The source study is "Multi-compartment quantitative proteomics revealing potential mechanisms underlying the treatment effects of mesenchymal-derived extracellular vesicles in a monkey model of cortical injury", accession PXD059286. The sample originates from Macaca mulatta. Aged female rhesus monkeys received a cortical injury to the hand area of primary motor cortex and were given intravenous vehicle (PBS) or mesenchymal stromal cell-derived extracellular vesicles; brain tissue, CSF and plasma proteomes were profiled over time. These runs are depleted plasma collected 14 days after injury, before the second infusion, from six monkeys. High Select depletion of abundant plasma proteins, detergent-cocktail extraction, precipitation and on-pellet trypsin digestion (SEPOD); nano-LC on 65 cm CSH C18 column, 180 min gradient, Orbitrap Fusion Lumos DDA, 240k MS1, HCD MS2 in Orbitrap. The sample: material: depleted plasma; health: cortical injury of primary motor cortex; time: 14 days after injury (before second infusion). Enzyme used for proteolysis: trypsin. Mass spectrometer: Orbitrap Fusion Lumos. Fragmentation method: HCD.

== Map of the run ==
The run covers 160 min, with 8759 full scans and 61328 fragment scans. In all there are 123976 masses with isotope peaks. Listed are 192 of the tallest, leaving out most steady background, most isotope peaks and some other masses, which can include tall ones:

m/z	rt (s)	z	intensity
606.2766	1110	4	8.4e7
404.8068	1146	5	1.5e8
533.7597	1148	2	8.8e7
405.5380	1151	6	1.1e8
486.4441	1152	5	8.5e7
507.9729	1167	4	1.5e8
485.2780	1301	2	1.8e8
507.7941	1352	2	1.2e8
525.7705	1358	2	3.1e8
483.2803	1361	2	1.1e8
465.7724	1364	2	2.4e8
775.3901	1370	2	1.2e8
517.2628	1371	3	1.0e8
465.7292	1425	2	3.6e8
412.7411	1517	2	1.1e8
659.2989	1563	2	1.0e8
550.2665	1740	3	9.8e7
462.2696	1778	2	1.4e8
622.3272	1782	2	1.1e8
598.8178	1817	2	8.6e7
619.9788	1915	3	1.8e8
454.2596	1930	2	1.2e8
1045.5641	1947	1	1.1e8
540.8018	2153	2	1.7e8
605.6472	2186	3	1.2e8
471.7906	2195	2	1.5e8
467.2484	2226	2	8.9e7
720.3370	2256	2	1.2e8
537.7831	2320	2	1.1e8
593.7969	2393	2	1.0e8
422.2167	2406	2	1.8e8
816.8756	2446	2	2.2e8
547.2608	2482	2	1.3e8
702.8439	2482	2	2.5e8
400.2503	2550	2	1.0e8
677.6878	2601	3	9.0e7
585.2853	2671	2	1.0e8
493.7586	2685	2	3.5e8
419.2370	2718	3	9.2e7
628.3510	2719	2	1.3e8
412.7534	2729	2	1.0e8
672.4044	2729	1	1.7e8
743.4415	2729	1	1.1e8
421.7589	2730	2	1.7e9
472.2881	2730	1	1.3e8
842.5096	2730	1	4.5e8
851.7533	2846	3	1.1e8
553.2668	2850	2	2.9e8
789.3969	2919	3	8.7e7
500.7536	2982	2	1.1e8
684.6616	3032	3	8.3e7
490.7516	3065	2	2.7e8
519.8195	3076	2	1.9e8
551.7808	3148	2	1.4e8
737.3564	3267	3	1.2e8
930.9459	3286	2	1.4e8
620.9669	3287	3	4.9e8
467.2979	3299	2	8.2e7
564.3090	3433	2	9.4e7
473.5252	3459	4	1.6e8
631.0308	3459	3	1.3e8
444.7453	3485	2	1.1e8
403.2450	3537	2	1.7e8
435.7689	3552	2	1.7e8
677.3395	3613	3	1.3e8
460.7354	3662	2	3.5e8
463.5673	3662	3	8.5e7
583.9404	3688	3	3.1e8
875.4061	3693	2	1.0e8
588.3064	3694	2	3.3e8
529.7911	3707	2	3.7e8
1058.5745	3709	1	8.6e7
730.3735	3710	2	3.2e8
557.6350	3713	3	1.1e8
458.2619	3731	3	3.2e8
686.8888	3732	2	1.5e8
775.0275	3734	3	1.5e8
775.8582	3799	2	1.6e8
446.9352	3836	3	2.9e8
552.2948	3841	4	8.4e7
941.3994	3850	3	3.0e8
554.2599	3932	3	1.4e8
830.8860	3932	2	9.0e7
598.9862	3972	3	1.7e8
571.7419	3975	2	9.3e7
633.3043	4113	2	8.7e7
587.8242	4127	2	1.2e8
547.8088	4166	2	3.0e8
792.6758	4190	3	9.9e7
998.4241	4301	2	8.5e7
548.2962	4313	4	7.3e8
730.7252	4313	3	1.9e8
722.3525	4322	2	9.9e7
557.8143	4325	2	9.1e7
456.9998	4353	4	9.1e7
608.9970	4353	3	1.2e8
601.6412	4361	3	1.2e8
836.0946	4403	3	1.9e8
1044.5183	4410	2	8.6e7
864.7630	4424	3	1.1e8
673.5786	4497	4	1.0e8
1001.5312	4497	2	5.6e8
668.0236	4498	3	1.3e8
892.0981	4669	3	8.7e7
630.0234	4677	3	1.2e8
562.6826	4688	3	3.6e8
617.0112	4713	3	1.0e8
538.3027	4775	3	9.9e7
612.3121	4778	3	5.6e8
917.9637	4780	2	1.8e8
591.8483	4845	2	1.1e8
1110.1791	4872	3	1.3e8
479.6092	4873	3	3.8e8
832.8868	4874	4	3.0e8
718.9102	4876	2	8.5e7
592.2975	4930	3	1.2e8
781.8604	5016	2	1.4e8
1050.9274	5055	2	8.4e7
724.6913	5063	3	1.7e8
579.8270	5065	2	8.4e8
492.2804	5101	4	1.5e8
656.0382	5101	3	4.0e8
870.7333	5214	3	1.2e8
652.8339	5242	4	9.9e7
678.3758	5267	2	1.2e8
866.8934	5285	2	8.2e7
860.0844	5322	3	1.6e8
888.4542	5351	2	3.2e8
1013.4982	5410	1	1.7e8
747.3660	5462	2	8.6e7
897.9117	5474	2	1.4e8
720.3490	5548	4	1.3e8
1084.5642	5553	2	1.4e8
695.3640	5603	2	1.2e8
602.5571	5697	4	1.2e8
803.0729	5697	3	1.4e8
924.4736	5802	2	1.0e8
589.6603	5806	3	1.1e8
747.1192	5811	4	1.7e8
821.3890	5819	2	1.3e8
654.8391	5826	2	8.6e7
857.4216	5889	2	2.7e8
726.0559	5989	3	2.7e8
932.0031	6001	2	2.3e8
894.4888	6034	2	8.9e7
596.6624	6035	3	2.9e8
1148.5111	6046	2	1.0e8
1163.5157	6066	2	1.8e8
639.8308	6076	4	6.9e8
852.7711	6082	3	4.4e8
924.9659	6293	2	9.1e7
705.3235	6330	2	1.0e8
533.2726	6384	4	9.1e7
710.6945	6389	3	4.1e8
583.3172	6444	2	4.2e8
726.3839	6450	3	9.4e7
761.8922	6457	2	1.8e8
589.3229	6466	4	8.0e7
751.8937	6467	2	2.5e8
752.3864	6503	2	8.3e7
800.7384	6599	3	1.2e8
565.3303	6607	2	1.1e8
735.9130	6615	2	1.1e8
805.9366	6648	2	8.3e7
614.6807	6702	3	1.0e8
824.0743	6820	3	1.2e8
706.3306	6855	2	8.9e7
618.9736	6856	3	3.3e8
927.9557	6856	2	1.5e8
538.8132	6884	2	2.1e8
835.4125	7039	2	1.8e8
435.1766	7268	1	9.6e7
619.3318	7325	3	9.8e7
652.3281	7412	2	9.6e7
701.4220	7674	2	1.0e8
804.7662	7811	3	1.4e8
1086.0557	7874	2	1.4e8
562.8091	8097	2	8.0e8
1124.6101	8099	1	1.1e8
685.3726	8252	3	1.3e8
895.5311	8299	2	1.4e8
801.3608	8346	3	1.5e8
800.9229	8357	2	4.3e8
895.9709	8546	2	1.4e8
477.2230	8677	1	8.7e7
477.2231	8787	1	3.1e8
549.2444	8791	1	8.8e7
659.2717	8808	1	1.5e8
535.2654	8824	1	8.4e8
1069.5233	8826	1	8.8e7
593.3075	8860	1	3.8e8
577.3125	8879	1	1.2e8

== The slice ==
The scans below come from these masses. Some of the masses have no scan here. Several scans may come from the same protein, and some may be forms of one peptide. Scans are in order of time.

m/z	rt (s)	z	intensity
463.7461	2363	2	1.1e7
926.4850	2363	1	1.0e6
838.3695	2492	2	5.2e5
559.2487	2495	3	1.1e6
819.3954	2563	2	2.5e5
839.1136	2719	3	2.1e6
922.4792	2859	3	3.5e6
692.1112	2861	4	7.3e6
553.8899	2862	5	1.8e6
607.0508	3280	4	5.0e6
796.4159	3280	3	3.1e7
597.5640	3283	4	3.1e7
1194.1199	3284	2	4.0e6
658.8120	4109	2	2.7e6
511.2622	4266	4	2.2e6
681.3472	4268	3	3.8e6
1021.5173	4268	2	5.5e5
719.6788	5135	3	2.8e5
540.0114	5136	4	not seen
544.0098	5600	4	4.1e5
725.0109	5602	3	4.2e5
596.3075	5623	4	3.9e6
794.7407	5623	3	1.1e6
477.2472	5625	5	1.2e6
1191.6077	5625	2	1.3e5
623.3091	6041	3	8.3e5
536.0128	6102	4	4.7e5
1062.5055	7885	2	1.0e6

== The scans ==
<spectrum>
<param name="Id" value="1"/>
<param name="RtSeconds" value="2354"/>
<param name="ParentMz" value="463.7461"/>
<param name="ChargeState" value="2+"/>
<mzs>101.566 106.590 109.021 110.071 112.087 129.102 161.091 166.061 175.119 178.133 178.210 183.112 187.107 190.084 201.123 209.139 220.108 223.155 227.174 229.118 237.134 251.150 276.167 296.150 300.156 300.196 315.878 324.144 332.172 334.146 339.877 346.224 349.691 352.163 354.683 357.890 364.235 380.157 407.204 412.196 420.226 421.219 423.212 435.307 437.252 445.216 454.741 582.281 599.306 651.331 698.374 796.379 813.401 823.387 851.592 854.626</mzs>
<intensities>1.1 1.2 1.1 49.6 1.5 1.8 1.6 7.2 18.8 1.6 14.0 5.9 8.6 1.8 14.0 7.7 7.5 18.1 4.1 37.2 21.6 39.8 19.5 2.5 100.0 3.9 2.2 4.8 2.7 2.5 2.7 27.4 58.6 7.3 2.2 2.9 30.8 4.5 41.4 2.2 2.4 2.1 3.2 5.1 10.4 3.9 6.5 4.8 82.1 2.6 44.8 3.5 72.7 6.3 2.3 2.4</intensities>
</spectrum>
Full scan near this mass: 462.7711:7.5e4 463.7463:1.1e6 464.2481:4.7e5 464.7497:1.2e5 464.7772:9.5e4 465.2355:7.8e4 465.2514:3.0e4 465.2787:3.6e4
Putative peptide: IDVHWTR (prob. 0.98)
From: Zinc-alpha-2-glycoprotein (AZGP1, F6YWS9)
Ion assignments: y1 175.119, y2 276.167, y4 599.306, y4^2 300.156, y5 698.374, y5^2 349.691, y6 813.401, y6^2 407.204, b2 229.118, b5 651.331, y3-17 445.216, y4-17 582.281, y6-17 796.379, a2 201.123, a3 300.196, prec-18^2 454.741, int. VH-28 209.139, int. VH 237.134, int. HW-28 296.150, int. HW 324.144, int. DVH 352.163, int. VHW 423.212, imm. H 110.071, imm. R-17 112.087

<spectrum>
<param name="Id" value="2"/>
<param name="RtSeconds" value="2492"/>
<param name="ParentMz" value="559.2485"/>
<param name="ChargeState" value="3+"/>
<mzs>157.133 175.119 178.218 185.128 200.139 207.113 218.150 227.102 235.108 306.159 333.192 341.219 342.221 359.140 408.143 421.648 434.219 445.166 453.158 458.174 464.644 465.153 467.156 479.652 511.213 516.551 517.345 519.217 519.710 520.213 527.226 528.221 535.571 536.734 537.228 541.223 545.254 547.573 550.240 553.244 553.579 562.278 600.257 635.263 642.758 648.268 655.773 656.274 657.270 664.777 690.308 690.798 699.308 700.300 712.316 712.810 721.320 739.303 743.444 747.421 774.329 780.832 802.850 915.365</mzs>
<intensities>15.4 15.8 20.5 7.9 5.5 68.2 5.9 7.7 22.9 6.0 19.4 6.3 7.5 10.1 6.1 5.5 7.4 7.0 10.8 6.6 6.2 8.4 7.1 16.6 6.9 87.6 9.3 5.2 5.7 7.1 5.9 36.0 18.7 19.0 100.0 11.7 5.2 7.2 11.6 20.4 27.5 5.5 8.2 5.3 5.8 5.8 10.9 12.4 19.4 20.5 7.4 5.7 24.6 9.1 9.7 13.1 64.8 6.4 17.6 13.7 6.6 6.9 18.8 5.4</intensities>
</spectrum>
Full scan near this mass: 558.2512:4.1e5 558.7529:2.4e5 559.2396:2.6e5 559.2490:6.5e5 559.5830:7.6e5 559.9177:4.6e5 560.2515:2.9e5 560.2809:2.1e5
Putative peptide: AYLEEEC(+57.02)PETLRK with a calcium ion in place of two protons (+37.947 Da) (unlocalised) (prob. 0.90)
From: Zinc-alpha-2-glycoprotein (AZGP1, F6YWS9)
Ion assignments: y4 517.345, y6 743.444, y9^2 600.257, y10^2 664.777, y11^2 721.320, y12^2 802.850, y12^3 535.571, b2 235.108, y3-17^2 200.139, y10-18^2 655.773, y11-18^2 712.316, y11-17^2 712.810, a2 207.113, prec-18^3 553.244, prec-17^3 553.579, y10-18^2 13C 656.274

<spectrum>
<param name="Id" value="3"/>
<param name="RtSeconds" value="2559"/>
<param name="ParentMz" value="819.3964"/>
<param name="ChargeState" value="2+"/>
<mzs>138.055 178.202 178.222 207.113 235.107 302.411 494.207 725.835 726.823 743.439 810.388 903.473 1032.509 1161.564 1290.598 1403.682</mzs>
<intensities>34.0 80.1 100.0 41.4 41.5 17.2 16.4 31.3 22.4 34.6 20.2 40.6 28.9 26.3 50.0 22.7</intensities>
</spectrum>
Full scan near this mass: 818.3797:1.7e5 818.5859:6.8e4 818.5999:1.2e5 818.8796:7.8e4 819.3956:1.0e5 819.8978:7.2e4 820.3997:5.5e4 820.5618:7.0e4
Putative peptide: AYLEEEC(+57.02)PETLRK (prob. 0.99)
From: Zinc-alpha-2-glycoprotein (AZGP1, F6YWS9)
Ion assignments: y6 743.439, y7 903.473, y8 1032.509, y9 1161.564, y10 1290.598, y11 1403.682, b2 235.107, a2 207.113, prec-18^2 810.388

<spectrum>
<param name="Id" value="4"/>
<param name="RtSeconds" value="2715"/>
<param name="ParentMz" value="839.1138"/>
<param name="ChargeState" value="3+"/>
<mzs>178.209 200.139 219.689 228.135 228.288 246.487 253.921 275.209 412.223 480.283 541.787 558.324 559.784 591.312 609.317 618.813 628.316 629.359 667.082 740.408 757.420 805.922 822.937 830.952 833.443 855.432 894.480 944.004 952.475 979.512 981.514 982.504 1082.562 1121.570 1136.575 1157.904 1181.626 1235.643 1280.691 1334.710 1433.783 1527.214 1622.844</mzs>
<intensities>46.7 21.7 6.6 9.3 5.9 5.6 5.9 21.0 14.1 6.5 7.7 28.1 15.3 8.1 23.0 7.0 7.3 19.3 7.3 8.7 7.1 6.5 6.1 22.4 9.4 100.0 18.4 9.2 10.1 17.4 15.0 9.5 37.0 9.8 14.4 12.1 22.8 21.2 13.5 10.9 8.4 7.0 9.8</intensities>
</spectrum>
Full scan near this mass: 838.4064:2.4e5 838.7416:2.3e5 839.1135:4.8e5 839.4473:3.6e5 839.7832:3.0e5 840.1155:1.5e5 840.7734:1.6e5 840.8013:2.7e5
Putative peptide: NILDRQDPPSVVVTSHQAPGEKK (prob. 0.99)
From: Zinc-alpha-2-glycoprotein (AZGP1, F6YWS9)
Ion assignments: y2 275.209, y5 558.324, y6 629.359, y7 757.420, y8 894.480, y9 981.514, y10 1082.562, y10^2 541.787, y11 1181.626, y11^2 591.312, y12 1280.691, y16^2 830.952, b2 228.135, b6 740.408, b7 855.432, b8 952.475, b10 1136.575, b11 1235.643, b12 1334.710, b13 1433.783, b17^2 944.004, b18^2 979.512, b10-18^2 559.784, b11-18^2 609.317, a2 200.139, prec-17^3 833.443, int. PGEK 412.223, int. PPSVV 480.283

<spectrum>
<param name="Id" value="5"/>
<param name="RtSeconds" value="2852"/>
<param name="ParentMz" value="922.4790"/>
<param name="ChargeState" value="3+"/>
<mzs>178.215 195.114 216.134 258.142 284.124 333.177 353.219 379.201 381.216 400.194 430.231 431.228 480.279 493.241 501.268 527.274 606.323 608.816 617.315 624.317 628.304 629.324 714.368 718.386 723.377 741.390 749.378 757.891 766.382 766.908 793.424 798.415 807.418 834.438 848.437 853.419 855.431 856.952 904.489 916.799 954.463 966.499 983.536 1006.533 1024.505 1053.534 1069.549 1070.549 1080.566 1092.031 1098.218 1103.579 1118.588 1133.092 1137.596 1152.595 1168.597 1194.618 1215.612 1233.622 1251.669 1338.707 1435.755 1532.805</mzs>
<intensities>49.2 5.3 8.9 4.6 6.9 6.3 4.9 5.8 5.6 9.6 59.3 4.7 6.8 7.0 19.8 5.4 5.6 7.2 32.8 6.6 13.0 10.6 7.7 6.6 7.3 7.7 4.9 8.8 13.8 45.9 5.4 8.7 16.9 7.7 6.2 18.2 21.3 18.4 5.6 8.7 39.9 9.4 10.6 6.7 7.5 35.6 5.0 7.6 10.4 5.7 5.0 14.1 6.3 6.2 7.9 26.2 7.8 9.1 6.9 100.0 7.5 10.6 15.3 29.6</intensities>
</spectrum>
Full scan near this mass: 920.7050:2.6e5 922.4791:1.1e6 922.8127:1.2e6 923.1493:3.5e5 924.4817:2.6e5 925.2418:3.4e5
Putative peptide: YSKNILDRQDPPSVVVTSHQAPGEK (prob. 0.99)
From: Zinc-alpha-2-glycoprotein (AZGP1, F6YWS9)
Ion assignments: y3 333.177, y4 430.231, y5 501.268, y6 629.324, y7 766.382, y8 853.419, y9 954.463, y10 1053.534, y10^2 527.274, y11 1152.595, y12 1251.669, y13 1338.707, y14 1435.755, y14^2 718.386, y15 1532.805, y15^2 766.908, y18^2 966.499, y20^2 1080.566, b3 379.201, b4 493.241, b5 606.323, b7 834.438, b9 1118.588, b10 1233.622, b10^2 617.315, b12^2 714.368, b13^2 757.891, b14^2 807.418, b15^2 856.952, b20^2 1133.092, b21^2 1168.597, y2-18 258.142, b10-18 1215.612, b13-17^2 749.378, b14-18^2 798.415, b15-17^2 848.437, prec-17^3 916.799, int. PP 195.114, int. SK 216.134, int. PGE 284.124, int. PPSV 381.216, int. DRQ 400.194, int. PPSVV 480.279

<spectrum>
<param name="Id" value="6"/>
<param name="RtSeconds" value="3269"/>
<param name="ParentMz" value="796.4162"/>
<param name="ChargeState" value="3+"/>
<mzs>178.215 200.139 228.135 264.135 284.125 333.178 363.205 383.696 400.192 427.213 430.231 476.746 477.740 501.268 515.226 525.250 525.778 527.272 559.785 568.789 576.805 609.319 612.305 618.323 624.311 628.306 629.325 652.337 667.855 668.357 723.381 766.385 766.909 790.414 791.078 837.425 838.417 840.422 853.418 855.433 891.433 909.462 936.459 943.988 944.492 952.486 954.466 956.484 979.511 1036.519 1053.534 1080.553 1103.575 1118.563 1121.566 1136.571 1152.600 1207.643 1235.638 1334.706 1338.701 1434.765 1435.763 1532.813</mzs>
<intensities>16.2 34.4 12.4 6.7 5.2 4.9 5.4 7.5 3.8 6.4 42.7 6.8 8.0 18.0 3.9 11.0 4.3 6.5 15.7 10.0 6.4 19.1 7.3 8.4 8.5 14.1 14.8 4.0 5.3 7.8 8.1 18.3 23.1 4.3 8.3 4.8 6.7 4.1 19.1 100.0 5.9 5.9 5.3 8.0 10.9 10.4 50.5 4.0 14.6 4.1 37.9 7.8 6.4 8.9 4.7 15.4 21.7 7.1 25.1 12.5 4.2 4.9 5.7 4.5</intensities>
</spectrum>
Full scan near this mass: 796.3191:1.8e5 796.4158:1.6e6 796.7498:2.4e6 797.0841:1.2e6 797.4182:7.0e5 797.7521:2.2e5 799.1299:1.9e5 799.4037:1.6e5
Relative to scan 4, this peptide measures about 128.09 Da lighter. Shared peaks include that scan's b2, b7, b8, b10, b11, b12, b17^2 and b18^2. Shifted by that mass: scan 4's y5 to 430.231 (y4 here), y6 to 501.268 (y5 here), y7 to 629.325 (y6 here), y8 to 766.385 (y7 here), y9 to 853.418 (y8 here).
Putative peptide: NILDRQDPPSVVVTSHQAPGEK (prob. 0.99)
From: Zinc-alpha-2-glycoprotein (AZGP1, F6YWS9)
Ion assignments: y3 333.178, y4 430.231, y5 501.268, y6 629.325, y7 766.385, y7^2 383.696, y8 853.418, y8^2 427.213, y9 954.466, y9^2 477.740, y10 1053.534, y10^2 527.272, y11 1152.600, y11^2 576.805, y13 1338.701, y14 1435.763, y15 1532.813, y15^2 766.909, y20^2 1080.553, b2 228.135, b7 855.433, b8 952.486, b8^2 476.746, b10 1136.571, b10^2 568.789, b11 1235.638, b11^2 618.323, b12 1334.706, b12^2 667.855, b17^2 943.988, b18^2 979.511, y6-17 612.305, y9-18 936.459, b6-17 723.381, b7-18 837.425, b10-18 1118.563, b10-18^2 559.785, b11-18^2 609.319, a2 200.139, a11 1207.643, prec-18^3 790.414, int. PGE 284.125, int. DRQ 400.192, b12^2 13C 668.357, b17^2 13C 944.492

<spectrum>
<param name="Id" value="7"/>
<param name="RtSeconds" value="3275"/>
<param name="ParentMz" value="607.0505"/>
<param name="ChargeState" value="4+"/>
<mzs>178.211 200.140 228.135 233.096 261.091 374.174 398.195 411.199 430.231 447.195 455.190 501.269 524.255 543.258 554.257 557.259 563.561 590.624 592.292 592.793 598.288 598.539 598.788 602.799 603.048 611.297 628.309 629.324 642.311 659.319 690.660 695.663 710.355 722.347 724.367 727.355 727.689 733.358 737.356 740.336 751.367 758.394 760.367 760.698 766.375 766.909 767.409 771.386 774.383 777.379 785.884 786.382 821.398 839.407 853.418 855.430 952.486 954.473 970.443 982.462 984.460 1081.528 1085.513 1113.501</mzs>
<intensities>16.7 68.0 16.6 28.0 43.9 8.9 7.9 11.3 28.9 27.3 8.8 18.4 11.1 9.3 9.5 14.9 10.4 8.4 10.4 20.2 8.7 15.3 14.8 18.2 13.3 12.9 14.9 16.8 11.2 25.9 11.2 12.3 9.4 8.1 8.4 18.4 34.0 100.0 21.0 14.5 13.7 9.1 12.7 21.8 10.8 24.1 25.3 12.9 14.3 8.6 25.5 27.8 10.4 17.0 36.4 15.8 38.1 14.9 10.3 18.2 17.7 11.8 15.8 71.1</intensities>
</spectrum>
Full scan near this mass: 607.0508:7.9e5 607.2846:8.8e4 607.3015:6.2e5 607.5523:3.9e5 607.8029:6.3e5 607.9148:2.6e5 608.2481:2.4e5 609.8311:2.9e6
Putative peptide: no confident match

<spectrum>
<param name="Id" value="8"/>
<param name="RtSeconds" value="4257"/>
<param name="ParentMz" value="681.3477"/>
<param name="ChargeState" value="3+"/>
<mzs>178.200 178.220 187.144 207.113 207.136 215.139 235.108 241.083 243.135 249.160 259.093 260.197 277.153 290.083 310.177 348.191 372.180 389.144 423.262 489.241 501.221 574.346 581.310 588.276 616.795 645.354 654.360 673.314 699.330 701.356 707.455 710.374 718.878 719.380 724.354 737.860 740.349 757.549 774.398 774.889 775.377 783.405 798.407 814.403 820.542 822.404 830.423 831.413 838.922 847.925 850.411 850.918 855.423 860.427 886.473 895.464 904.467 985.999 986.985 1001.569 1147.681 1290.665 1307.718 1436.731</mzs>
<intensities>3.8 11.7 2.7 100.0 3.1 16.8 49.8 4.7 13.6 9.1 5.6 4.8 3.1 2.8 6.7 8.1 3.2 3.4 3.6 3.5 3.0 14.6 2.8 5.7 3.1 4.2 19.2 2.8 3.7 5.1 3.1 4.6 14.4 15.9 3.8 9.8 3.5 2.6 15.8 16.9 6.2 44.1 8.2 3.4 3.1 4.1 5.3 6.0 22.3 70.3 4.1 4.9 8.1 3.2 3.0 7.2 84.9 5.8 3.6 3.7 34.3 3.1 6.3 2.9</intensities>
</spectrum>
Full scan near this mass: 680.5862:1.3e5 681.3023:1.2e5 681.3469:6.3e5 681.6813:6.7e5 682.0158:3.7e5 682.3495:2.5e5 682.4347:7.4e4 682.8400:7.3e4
Relative to scan 3, this peptide measures about 404.24 Da heavier. Shared peaks include that scan's b2. Moved by the same mass: scan 3's y6 to 1147.681 (y9 here), y7 to 1307.718 (y10 here).
Putative peptide: AYLEEEC(+57.02)PETLRKYLK (prob. 0.99)
From: Zinc-alpha-2-glycoprotein (AZGP1, F6YWS9)
Ion assignments: y2 260.197, y3 423.262, y5 707.455, y6 820.542, y9 1147.681, y9^2 574.346, y10 1307.718, y10^2 654.360, y11^2 718.878, y12^2 783.405, y13^2 847.925, y14^2 904.467, y15^2 985.999, b2 235.108, b3 348.191, y10-18^2 645.354, y11-17^2 710.374, y12-18^2 774.398, y12-17^2 774.889, y13-18^2 838.922, y14-18^2 895.464, a2 207.113, int. TL-28 187.144, int. TL 215.139, int. EE-18 241.083, int. LE 243.135, int. YL-28 249.160, int. EE 259.093, int. YL 277.153, int. EC(+57.02) 290.083, int. LEEE 501.221, y11^2 13C 719.380

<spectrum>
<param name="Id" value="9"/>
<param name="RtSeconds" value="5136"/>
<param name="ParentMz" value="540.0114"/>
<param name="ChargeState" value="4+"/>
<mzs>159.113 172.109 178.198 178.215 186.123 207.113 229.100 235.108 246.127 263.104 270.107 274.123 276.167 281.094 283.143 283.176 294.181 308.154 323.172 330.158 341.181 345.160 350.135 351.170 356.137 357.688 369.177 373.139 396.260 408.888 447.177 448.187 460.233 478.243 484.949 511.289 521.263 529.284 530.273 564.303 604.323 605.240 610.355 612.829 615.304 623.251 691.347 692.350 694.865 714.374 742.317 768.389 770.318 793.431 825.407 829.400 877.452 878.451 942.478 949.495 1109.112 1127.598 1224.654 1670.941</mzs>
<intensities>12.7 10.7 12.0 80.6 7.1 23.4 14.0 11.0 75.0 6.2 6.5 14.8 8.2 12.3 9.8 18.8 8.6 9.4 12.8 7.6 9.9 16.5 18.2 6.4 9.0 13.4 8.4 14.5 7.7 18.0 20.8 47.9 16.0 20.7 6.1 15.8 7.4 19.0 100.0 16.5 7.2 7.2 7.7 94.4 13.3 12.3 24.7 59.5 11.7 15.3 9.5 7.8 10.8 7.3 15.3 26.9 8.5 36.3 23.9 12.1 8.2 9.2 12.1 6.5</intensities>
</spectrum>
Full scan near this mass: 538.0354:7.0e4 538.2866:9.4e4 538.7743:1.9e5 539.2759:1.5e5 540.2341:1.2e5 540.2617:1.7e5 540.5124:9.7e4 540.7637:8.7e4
Putative peptide: C(+57.02)LAYDFYPGKIDVHW(+15.99)TR (prob. 0.90)
From: Zinc-alpha-2-glycoprotein (AZGP1, F6YWS9)
Ion assignments: y2 276.167, y3 478.243, y4 615.304, y4^2 308.154, y5 714.374, y5^2 357.688, y6 829.400, y7 942.478, y9 1127.598, y9^2 564.303, y10 1224.654, y10^2 612.829, y10^3 408.888, y13^2 825.407, b2 274.123, b3 345.160, b5 623.251, b6 770.318, y3-18 460.233, y10-17^2 604.323, b5-18 605.240, a2 246.127, int. PGK 283.176, int. AYD 350.135, int. PGKI 396.260, int. PGKID 511.289, int. PGKIDV 610.355

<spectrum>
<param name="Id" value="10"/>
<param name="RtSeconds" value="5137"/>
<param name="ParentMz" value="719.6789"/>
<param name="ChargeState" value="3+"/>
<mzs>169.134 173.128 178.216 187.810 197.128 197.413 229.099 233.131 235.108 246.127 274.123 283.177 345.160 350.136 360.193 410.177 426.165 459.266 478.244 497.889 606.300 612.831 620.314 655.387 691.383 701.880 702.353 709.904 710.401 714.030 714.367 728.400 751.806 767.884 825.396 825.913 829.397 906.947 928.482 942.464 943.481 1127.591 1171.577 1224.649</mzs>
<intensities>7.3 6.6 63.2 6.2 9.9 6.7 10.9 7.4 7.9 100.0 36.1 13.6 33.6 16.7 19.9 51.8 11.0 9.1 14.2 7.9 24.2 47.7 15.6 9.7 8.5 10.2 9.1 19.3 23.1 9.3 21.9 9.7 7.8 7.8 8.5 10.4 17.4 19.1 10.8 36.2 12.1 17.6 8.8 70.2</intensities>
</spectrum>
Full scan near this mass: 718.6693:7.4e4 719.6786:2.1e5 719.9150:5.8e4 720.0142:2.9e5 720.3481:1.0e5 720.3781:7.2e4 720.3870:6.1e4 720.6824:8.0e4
Same neutral mass as scan 9, in a different charge state and at about the same time. Shared peaks include that scan's y3, y5, y6, y7, y9, y10, y10^2 and y13^2.
Putative peptide: C(+57.02)LAYDFYPGKIDVHW(+15.99)TR (prob. 0.70)
From: Zinc-alpha-2-glycoprotein (AZGP1, F6YWS9), if the peptide is right
Ion assignments: y3 478.244, y5 714.367, y6 829.397, y7 942.464, y9 1127.591, y10 1224.649, y10^2 612.831, y12^2 767.884, y13^2 825.396, y14^2 906.947, b2 274.123, b3 345.160, a2 246.127, int. AY 235.108, int. PGK 283.177, int. AYD 350.136, int. YDF 426.165

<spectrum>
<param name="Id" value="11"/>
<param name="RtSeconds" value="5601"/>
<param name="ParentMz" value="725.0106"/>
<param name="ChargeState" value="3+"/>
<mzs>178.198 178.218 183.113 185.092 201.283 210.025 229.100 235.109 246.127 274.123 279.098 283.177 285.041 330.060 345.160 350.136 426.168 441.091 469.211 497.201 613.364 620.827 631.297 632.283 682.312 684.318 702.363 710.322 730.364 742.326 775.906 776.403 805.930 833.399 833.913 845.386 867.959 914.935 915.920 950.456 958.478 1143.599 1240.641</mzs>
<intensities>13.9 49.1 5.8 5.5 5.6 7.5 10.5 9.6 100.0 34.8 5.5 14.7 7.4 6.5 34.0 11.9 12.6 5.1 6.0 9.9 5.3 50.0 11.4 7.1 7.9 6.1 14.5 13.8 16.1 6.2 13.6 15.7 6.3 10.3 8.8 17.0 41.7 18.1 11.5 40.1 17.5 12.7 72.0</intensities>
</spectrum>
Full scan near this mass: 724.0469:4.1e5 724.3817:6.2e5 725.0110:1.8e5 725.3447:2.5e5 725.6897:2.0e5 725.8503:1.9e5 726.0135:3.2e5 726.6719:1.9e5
Relative to scan 9, the neutral mass is about 15.99 Da heavier. The peaks in common include that scan's b2 and b3. Moved by the same mass: that scan's y4 to 631.297, y5 to 730.364, y6 to 845.386, y7 to 958.478, y9 to 1143.599.
Putative peptide: C(+57.02)LAYDFYPGKIDVHW(+31.99)TR (prob. 0.85)
From: Zinc-alpha-2-glycoprotein (AZGP1, F6YWS9)
Ion assignments: y4 631.297, y5 730.364, y6 845.386, y7 958.478, y9 1143.599, y10 1240.641, y10^2 620.827, y11^2 702.363, y12^2 775.906, y13^2 833.399, y14^2 914.935, y15^2 950.456, b2 274.123, b3 345.160, a2 246.127, int. AY 235.109, int. YD 279.098, int. PGK 283.177, int. AYD 350.136, int. YDF 426.168, int. AYDF 497.201, y12^2 13C 776.403

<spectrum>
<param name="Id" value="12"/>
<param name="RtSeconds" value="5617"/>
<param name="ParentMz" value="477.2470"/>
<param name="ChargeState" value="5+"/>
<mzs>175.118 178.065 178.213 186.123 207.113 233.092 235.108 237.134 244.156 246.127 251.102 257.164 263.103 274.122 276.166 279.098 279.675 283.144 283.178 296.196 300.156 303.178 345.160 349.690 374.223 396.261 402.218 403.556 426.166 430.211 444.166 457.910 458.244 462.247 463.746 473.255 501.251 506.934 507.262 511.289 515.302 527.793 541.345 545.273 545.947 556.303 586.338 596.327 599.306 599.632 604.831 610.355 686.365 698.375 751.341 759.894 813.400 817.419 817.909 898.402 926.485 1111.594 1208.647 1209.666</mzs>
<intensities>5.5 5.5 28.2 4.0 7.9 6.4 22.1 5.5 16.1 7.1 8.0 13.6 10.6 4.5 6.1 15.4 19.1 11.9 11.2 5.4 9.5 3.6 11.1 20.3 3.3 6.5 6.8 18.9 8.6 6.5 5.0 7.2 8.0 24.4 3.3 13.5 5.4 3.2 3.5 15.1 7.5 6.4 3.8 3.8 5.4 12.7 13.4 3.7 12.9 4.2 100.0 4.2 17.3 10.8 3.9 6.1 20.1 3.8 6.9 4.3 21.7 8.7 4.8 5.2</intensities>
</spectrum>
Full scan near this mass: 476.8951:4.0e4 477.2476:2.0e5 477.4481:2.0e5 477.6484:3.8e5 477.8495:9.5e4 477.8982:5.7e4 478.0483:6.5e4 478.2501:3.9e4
Relative to scan 1, this peptide measures about 1455.72 Da heavier. Recurring here: that scan's y1, y2, y4, y4^2, y5, y5^2 and y6.
Putative peptide: LKC(+57.02)LAYDFYPGKIDVHWTR (prob. 0.99)
From: Zinc-alpha-2-glycoprotein (AZGP1, F6YWS9)
Ion assignments: y1 175.118, y2 276.166, y3 462.247, y4 599.306, y4^2 300.156, y5 698.375, y5^2 349.690, y6 813.400, y7 926.485, y7^2 463.746, y8^2 527.793, y9 1111.594, y9^2 556.303, y10 1208.647, y10^2 604.831, y10^3 403.556, y11^2 686.365, y11^3 457.910, y12^2 759.894, y12^3 506.934, y13^2 817.419, y13^3 545.273, y14^3 599.632, b3 402.218, b4 515.302, b5 586.338, a3 374.223, int. GK 186.123, int. AY-28 207.113, int. AY 235.108, int. VH 237.134, int. C(+57.02)L-28 246.127, int. YD-28 251.102, int. DF 263.103, int. C(+57.02)L 274.122, int. YD 279.098, int. PGK 283.178, int. C(+57.02)LA 345.160, int. PGKI 396.261, int. YDF 426.166, int. KC(+57.02)LA 473.255, int. PGKID 511.289, int. PGKIDV 610.355, y11^3 13C 458.244

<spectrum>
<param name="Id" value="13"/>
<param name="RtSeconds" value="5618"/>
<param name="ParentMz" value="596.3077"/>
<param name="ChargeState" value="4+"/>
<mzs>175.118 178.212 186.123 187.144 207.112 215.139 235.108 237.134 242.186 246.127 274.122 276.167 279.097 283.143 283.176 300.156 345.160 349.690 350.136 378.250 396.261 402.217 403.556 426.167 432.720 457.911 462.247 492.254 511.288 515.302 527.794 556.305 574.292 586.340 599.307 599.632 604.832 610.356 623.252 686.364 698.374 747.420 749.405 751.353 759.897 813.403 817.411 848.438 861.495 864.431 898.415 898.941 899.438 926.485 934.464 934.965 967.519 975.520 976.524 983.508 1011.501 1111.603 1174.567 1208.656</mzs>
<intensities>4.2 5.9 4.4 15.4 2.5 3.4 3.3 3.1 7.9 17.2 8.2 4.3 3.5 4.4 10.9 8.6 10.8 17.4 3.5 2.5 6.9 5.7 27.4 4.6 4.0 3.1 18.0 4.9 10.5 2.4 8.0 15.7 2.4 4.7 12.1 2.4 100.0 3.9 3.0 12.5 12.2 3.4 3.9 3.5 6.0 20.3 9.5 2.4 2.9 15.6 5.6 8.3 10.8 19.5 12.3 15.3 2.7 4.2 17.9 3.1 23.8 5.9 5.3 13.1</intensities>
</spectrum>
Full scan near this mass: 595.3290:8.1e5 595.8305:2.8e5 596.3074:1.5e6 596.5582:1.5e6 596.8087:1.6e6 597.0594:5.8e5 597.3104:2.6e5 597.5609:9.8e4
Same neutral mass as scan 12, at another charge and at about the same time. The peaks in common include scan 12's y10, y10^2, y10^3, y11^2, y11^3, y12^2, y13^2 and y14^3.
Putative peptide: LKC(+57.02)LAYDFYPGKIDVHWTR (prob. 0.99)
From: Zinc-alpha-2-glycoprotein (AZGP1, F6YWS9)
Ion assignments: y1 175.118, y2 276.167, y3 462.247, y4 599.307, y4^2 300.156, y5 698.374, y5^2 349.690, y6 813.403, y7 926.485, y8^2 527.794, y9 1111.603, y9^2 556.305, y10 1208.656, y10^2 604.832, y10^3 403.556, y11^2 686.364, y11^3 457.911, y12^2 759.897, y13^2 817.411, y14^2 898.941, y14^3 599.632, y15^2 934.464, b2 242.186, b3 402.217, b4 515.302, b5 586.340, b6 749.405, b7 864.431, b7^2 432.720, b8 1011.501, b9 1174.567, a8 983.508, int. GK 186.123, int. AY-28 207.112, int. AY 235.108, int. VH 237.134, int. C(+57.02)L-28 246.127, int. C(+57.02)L 274.122, int. YD 279.097, int. PGK 283.176, int. C(+57.02)LA 345.160, int. AYD 350.136, int. PGKI 396.261, int. YDF 426.167, int. PGKID 511.288, int. PGKIDV 610.356, y14^2 13C 899.438, y15^2 13C 934.965

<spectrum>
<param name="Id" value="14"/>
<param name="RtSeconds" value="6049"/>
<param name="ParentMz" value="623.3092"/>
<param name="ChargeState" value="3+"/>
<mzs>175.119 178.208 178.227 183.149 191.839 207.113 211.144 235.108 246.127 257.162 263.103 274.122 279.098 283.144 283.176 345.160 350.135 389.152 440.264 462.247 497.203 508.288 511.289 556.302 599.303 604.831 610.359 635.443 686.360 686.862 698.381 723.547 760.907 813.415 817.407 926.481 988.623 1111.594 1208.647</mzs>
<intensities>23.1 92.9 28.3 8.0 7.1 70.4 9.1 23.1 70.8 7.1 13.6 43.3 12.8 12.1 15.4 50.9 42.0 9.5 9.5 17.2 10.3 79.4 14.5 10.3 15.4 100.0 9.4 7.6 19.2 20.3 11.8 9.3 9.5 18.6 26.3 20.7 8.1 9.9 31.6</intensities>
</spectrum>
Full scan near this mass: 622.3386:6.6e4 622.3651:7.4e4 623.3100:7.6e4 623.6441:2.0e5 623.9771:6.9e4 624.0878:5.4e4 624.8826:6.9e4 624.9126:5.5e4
Against scan 12, this peptide measures about 514.29 Da lighter. Recurring here: scan 12's y5, y7, y9, y9^2, y10, y10^2, y11^2 and y13^2.
Putative peptide: AYDFYPGKIDVHWTR (prob. 0.99)
From: Zinc-alpha-2-glycoprotein (AZGP1, F6YWS9)
Ion assignments: y1 175.119, y3 462.247, y4 599.303, y5 698.381, y7 926.481, y9 1111.594, y9^2 556.302, y10 1208.647, y10^2 604.831, y11^2 686.360, y13^2 817.407, b2 235.108, b3 350.135, b4 497.203, a2 207.113, int. DF 263.103, int. YD 279.098, int. PGK 283.176, int. PGKID 511.289, int. PGKIDV 610.359, y11^2 13C 686.862

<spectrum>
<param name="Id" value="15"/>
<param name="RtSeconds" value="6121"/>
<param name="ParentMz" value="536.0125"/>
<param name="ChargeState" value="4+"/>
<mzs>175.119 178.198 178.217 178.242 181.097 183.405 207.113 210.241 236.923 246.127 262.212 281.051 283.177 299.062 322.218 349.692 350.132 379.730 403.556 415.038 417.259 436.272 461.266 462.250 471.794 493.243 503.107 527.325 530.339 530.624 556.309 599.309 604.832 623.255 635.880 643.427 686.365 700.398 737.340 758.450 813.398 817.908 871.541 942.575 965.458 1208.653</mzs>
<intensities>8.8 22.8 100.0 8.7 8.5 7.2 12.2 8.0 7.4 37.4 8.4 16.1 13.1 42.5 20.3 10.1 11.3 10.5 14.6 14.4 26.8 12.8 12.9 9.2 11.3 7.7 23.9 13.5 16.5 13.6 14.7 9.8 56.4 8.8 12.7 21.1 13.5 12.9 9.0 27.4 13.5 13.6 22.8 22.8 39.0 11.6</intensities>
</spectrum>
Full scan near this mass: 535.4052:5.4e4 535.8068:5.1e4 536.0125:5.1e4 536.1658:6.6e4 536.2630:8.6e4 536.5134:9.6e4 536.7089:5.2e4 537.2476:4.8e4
Relative to scan 9, this peptide measures about 16.00 Da lighter. Recurring here: scan 9's b5. Moved by the same mass, divided by the ion's charge: scan 9's y3 to 462.250, y4 to 599.309, y5^2 to 349.692, y6 to 813.398, y9^2 to 556.309.
Putative peptide: C(+57.02)LAYDFYPGKIDVHWTR (prob. 0.99)
From: Zinc-alpha-2-glycoprotein (AZGP1, F6YWS9)
Ion assignments: y1 175.119, y3 462.250, y4 599.309, y5^2 349.692, y6 813.398, y9^2 556.309, y10 1208.653, y10^2 604.832, y10^3 403.556, y11^2 686.365, b5 623.255, a2 246.127, int. PGK 283.177

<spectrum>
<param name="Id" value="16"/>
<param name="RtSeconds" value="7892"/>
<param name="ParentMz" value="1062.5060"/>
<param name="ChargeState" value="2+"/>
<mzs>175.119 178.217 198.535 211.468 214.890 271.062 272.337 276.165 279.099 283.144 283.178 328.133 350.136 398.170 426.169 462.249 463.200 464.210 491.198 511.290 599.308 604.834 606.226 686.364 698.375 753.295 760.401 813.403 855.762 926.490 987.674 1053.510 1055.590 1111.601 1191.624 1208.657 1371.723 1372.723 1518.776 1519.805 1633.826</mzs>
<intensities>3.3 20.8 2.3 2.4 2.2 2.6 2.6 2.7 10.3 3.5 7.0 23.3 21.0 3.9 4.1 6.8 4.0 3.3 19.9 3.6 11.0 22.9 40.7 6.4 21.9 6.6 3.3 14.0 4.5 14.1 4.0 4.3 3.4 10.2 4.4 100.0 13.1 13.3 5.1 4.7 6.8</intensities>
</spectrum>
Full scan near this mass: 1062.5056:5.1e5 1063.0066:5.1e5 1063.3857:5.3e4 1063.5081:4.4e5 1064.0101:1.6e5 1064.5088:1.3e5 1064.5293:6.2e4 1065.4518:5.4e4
Relative to scan 15, this peptide measures about 17.02 Da lighter. The peaks in common include that scan's y1, y3, y4, y6, y10, y10^2 and y11^2. Moved by the same mass: that scan's b5 to 606.226.
Putative peptide: C(+39.99)LAYDFYPGKIDVHWTR (prob. 0.70)
From: Zinc-alpha-2-glycoprotein (AZGP1, F6YWS9), if the peptide is right
Ion assignments: y1 175.119, y2 276.165, y3 462.249, y4 599.308, y5 698.375, y6 813.403, y7 926.490, y9 1111.601, y10 1208.657, y10^2 604.834, y11 1371.723, y11^2 686.364, y12 1518.776, y13 1633.826, b3 328.133, b4 491.198, b5 606.226, b6 753.295, y10-17 1191.624, a4 463.200, prec-18^2 1053.510, int. YD 279.099, int. PGK 283.178, int. AYD 350.136, int. YDF 426.169, int. PGKID 511.290, y11 13C 1372.723

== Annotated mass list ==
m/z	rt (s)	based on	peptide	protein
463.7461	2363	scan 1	IDVHWTR	AZGP1
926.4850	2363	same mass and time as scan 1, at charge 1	IDVHWTR	AZGP1
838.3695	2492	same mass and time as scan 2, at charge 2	AYLEEEC(+57.02)PETLRK, carrying a calcium ion in place of two protons (+37.947 Da) at an undetermined site	AZGP1
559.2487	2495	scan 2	AYLEEEC(+57.02)PETLRK and a calcium ion in place of two protons (+37.947 Da), position not fixed by the fragments	AZGP1
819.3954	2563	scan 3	AYLEEEC(+57.02)PETLRK	AZGP1
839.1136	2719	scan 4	NILDRQDPPSVVVTSHQAPGEKK	AZGP1
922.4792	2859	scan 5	YSKNILDRQDPPSVVVTSHQAPGEK	AZGP1
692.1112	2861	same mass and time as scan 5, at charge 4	YSKNILDRQDPPSVVVTSHQAPGEK	AZGP1
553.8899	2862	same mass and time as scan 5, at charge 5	YSKNILDRQDPPSVVVTSHQAPGEK	AZGP1
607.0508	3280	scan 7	not assigned	-
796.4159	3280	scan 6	NILDRQDPPSVVVTSHQAPGEK	AZGP1
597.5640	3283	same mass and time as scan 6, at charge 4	NILDRQDPPSVVVTSHQAPGEK	AZGP1
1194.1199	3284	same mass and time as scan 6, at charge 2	NILDRQDPPSVVVTSHQAPGEK	AZGP1
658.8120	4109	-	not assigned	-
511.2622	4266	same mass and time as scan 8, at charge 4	AYLEEEC(+57.02)PETLRKYLK	AZGP1
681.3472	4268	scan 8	AYLEEEC(+57.02)PETLRKYLK	AZGP1
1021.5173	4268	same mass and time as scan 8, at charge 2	AYLEEEC(+57.02)PETLRKYLK	AZGP1
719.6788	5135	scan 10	C(+57.02)LAYDFYPGKIDVHW(+15.99)TR (uncertain)	AZGP1, if the peptide is right
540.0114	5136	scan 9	C(+57.02)LAYDFYPGKIDVHW(+15.99)TR	AZGP1
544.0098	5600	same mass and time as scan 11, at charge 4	C(+57.02)LAYDFYPGKIDVHW(+31.99)TR	AZGP1
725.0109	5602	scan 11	C(+57.02)LAYDFYPGKIDVHW(+31.99)TR	AZGP1
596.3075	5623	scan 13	LKC(+57.02)LAYDFYPGKIDVHWTR	AZGP1
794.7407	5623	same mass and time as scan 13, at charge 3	LKC(+57.02)LAYDFYPGKIDVHWTR	AZGP1
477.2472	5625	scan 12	LKC(+57.02)LAYDFYPGKIDVHWTR	AZGP1
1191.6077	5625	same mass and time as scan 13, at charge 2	LKC(+57.02)LAYDFYPGKIDVHWTR	AZGP1
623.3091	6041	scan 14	AYDFYPGKIDVHWTR	AZGP1
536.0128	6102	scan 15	C(+57.02)LAYDFYPGKIDVHWTR	AZGP1
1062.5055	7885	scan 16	C(+39.99)LAYDFYPGKIDVHWTR (uncertain)	AZGP1, if the peptide is right

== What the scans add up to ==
- Scans 1, 2, 3, 4, 5, 6, 8, 9, 11, 12, 13, 14 and 15: 9 peptides of Zinc-alpha-2-glycoprotein (AZGP1, F6YWS9). These scans cover residues 180-221 and 223-241 of its 322 residues. Scans 10 and 16 may belong here too.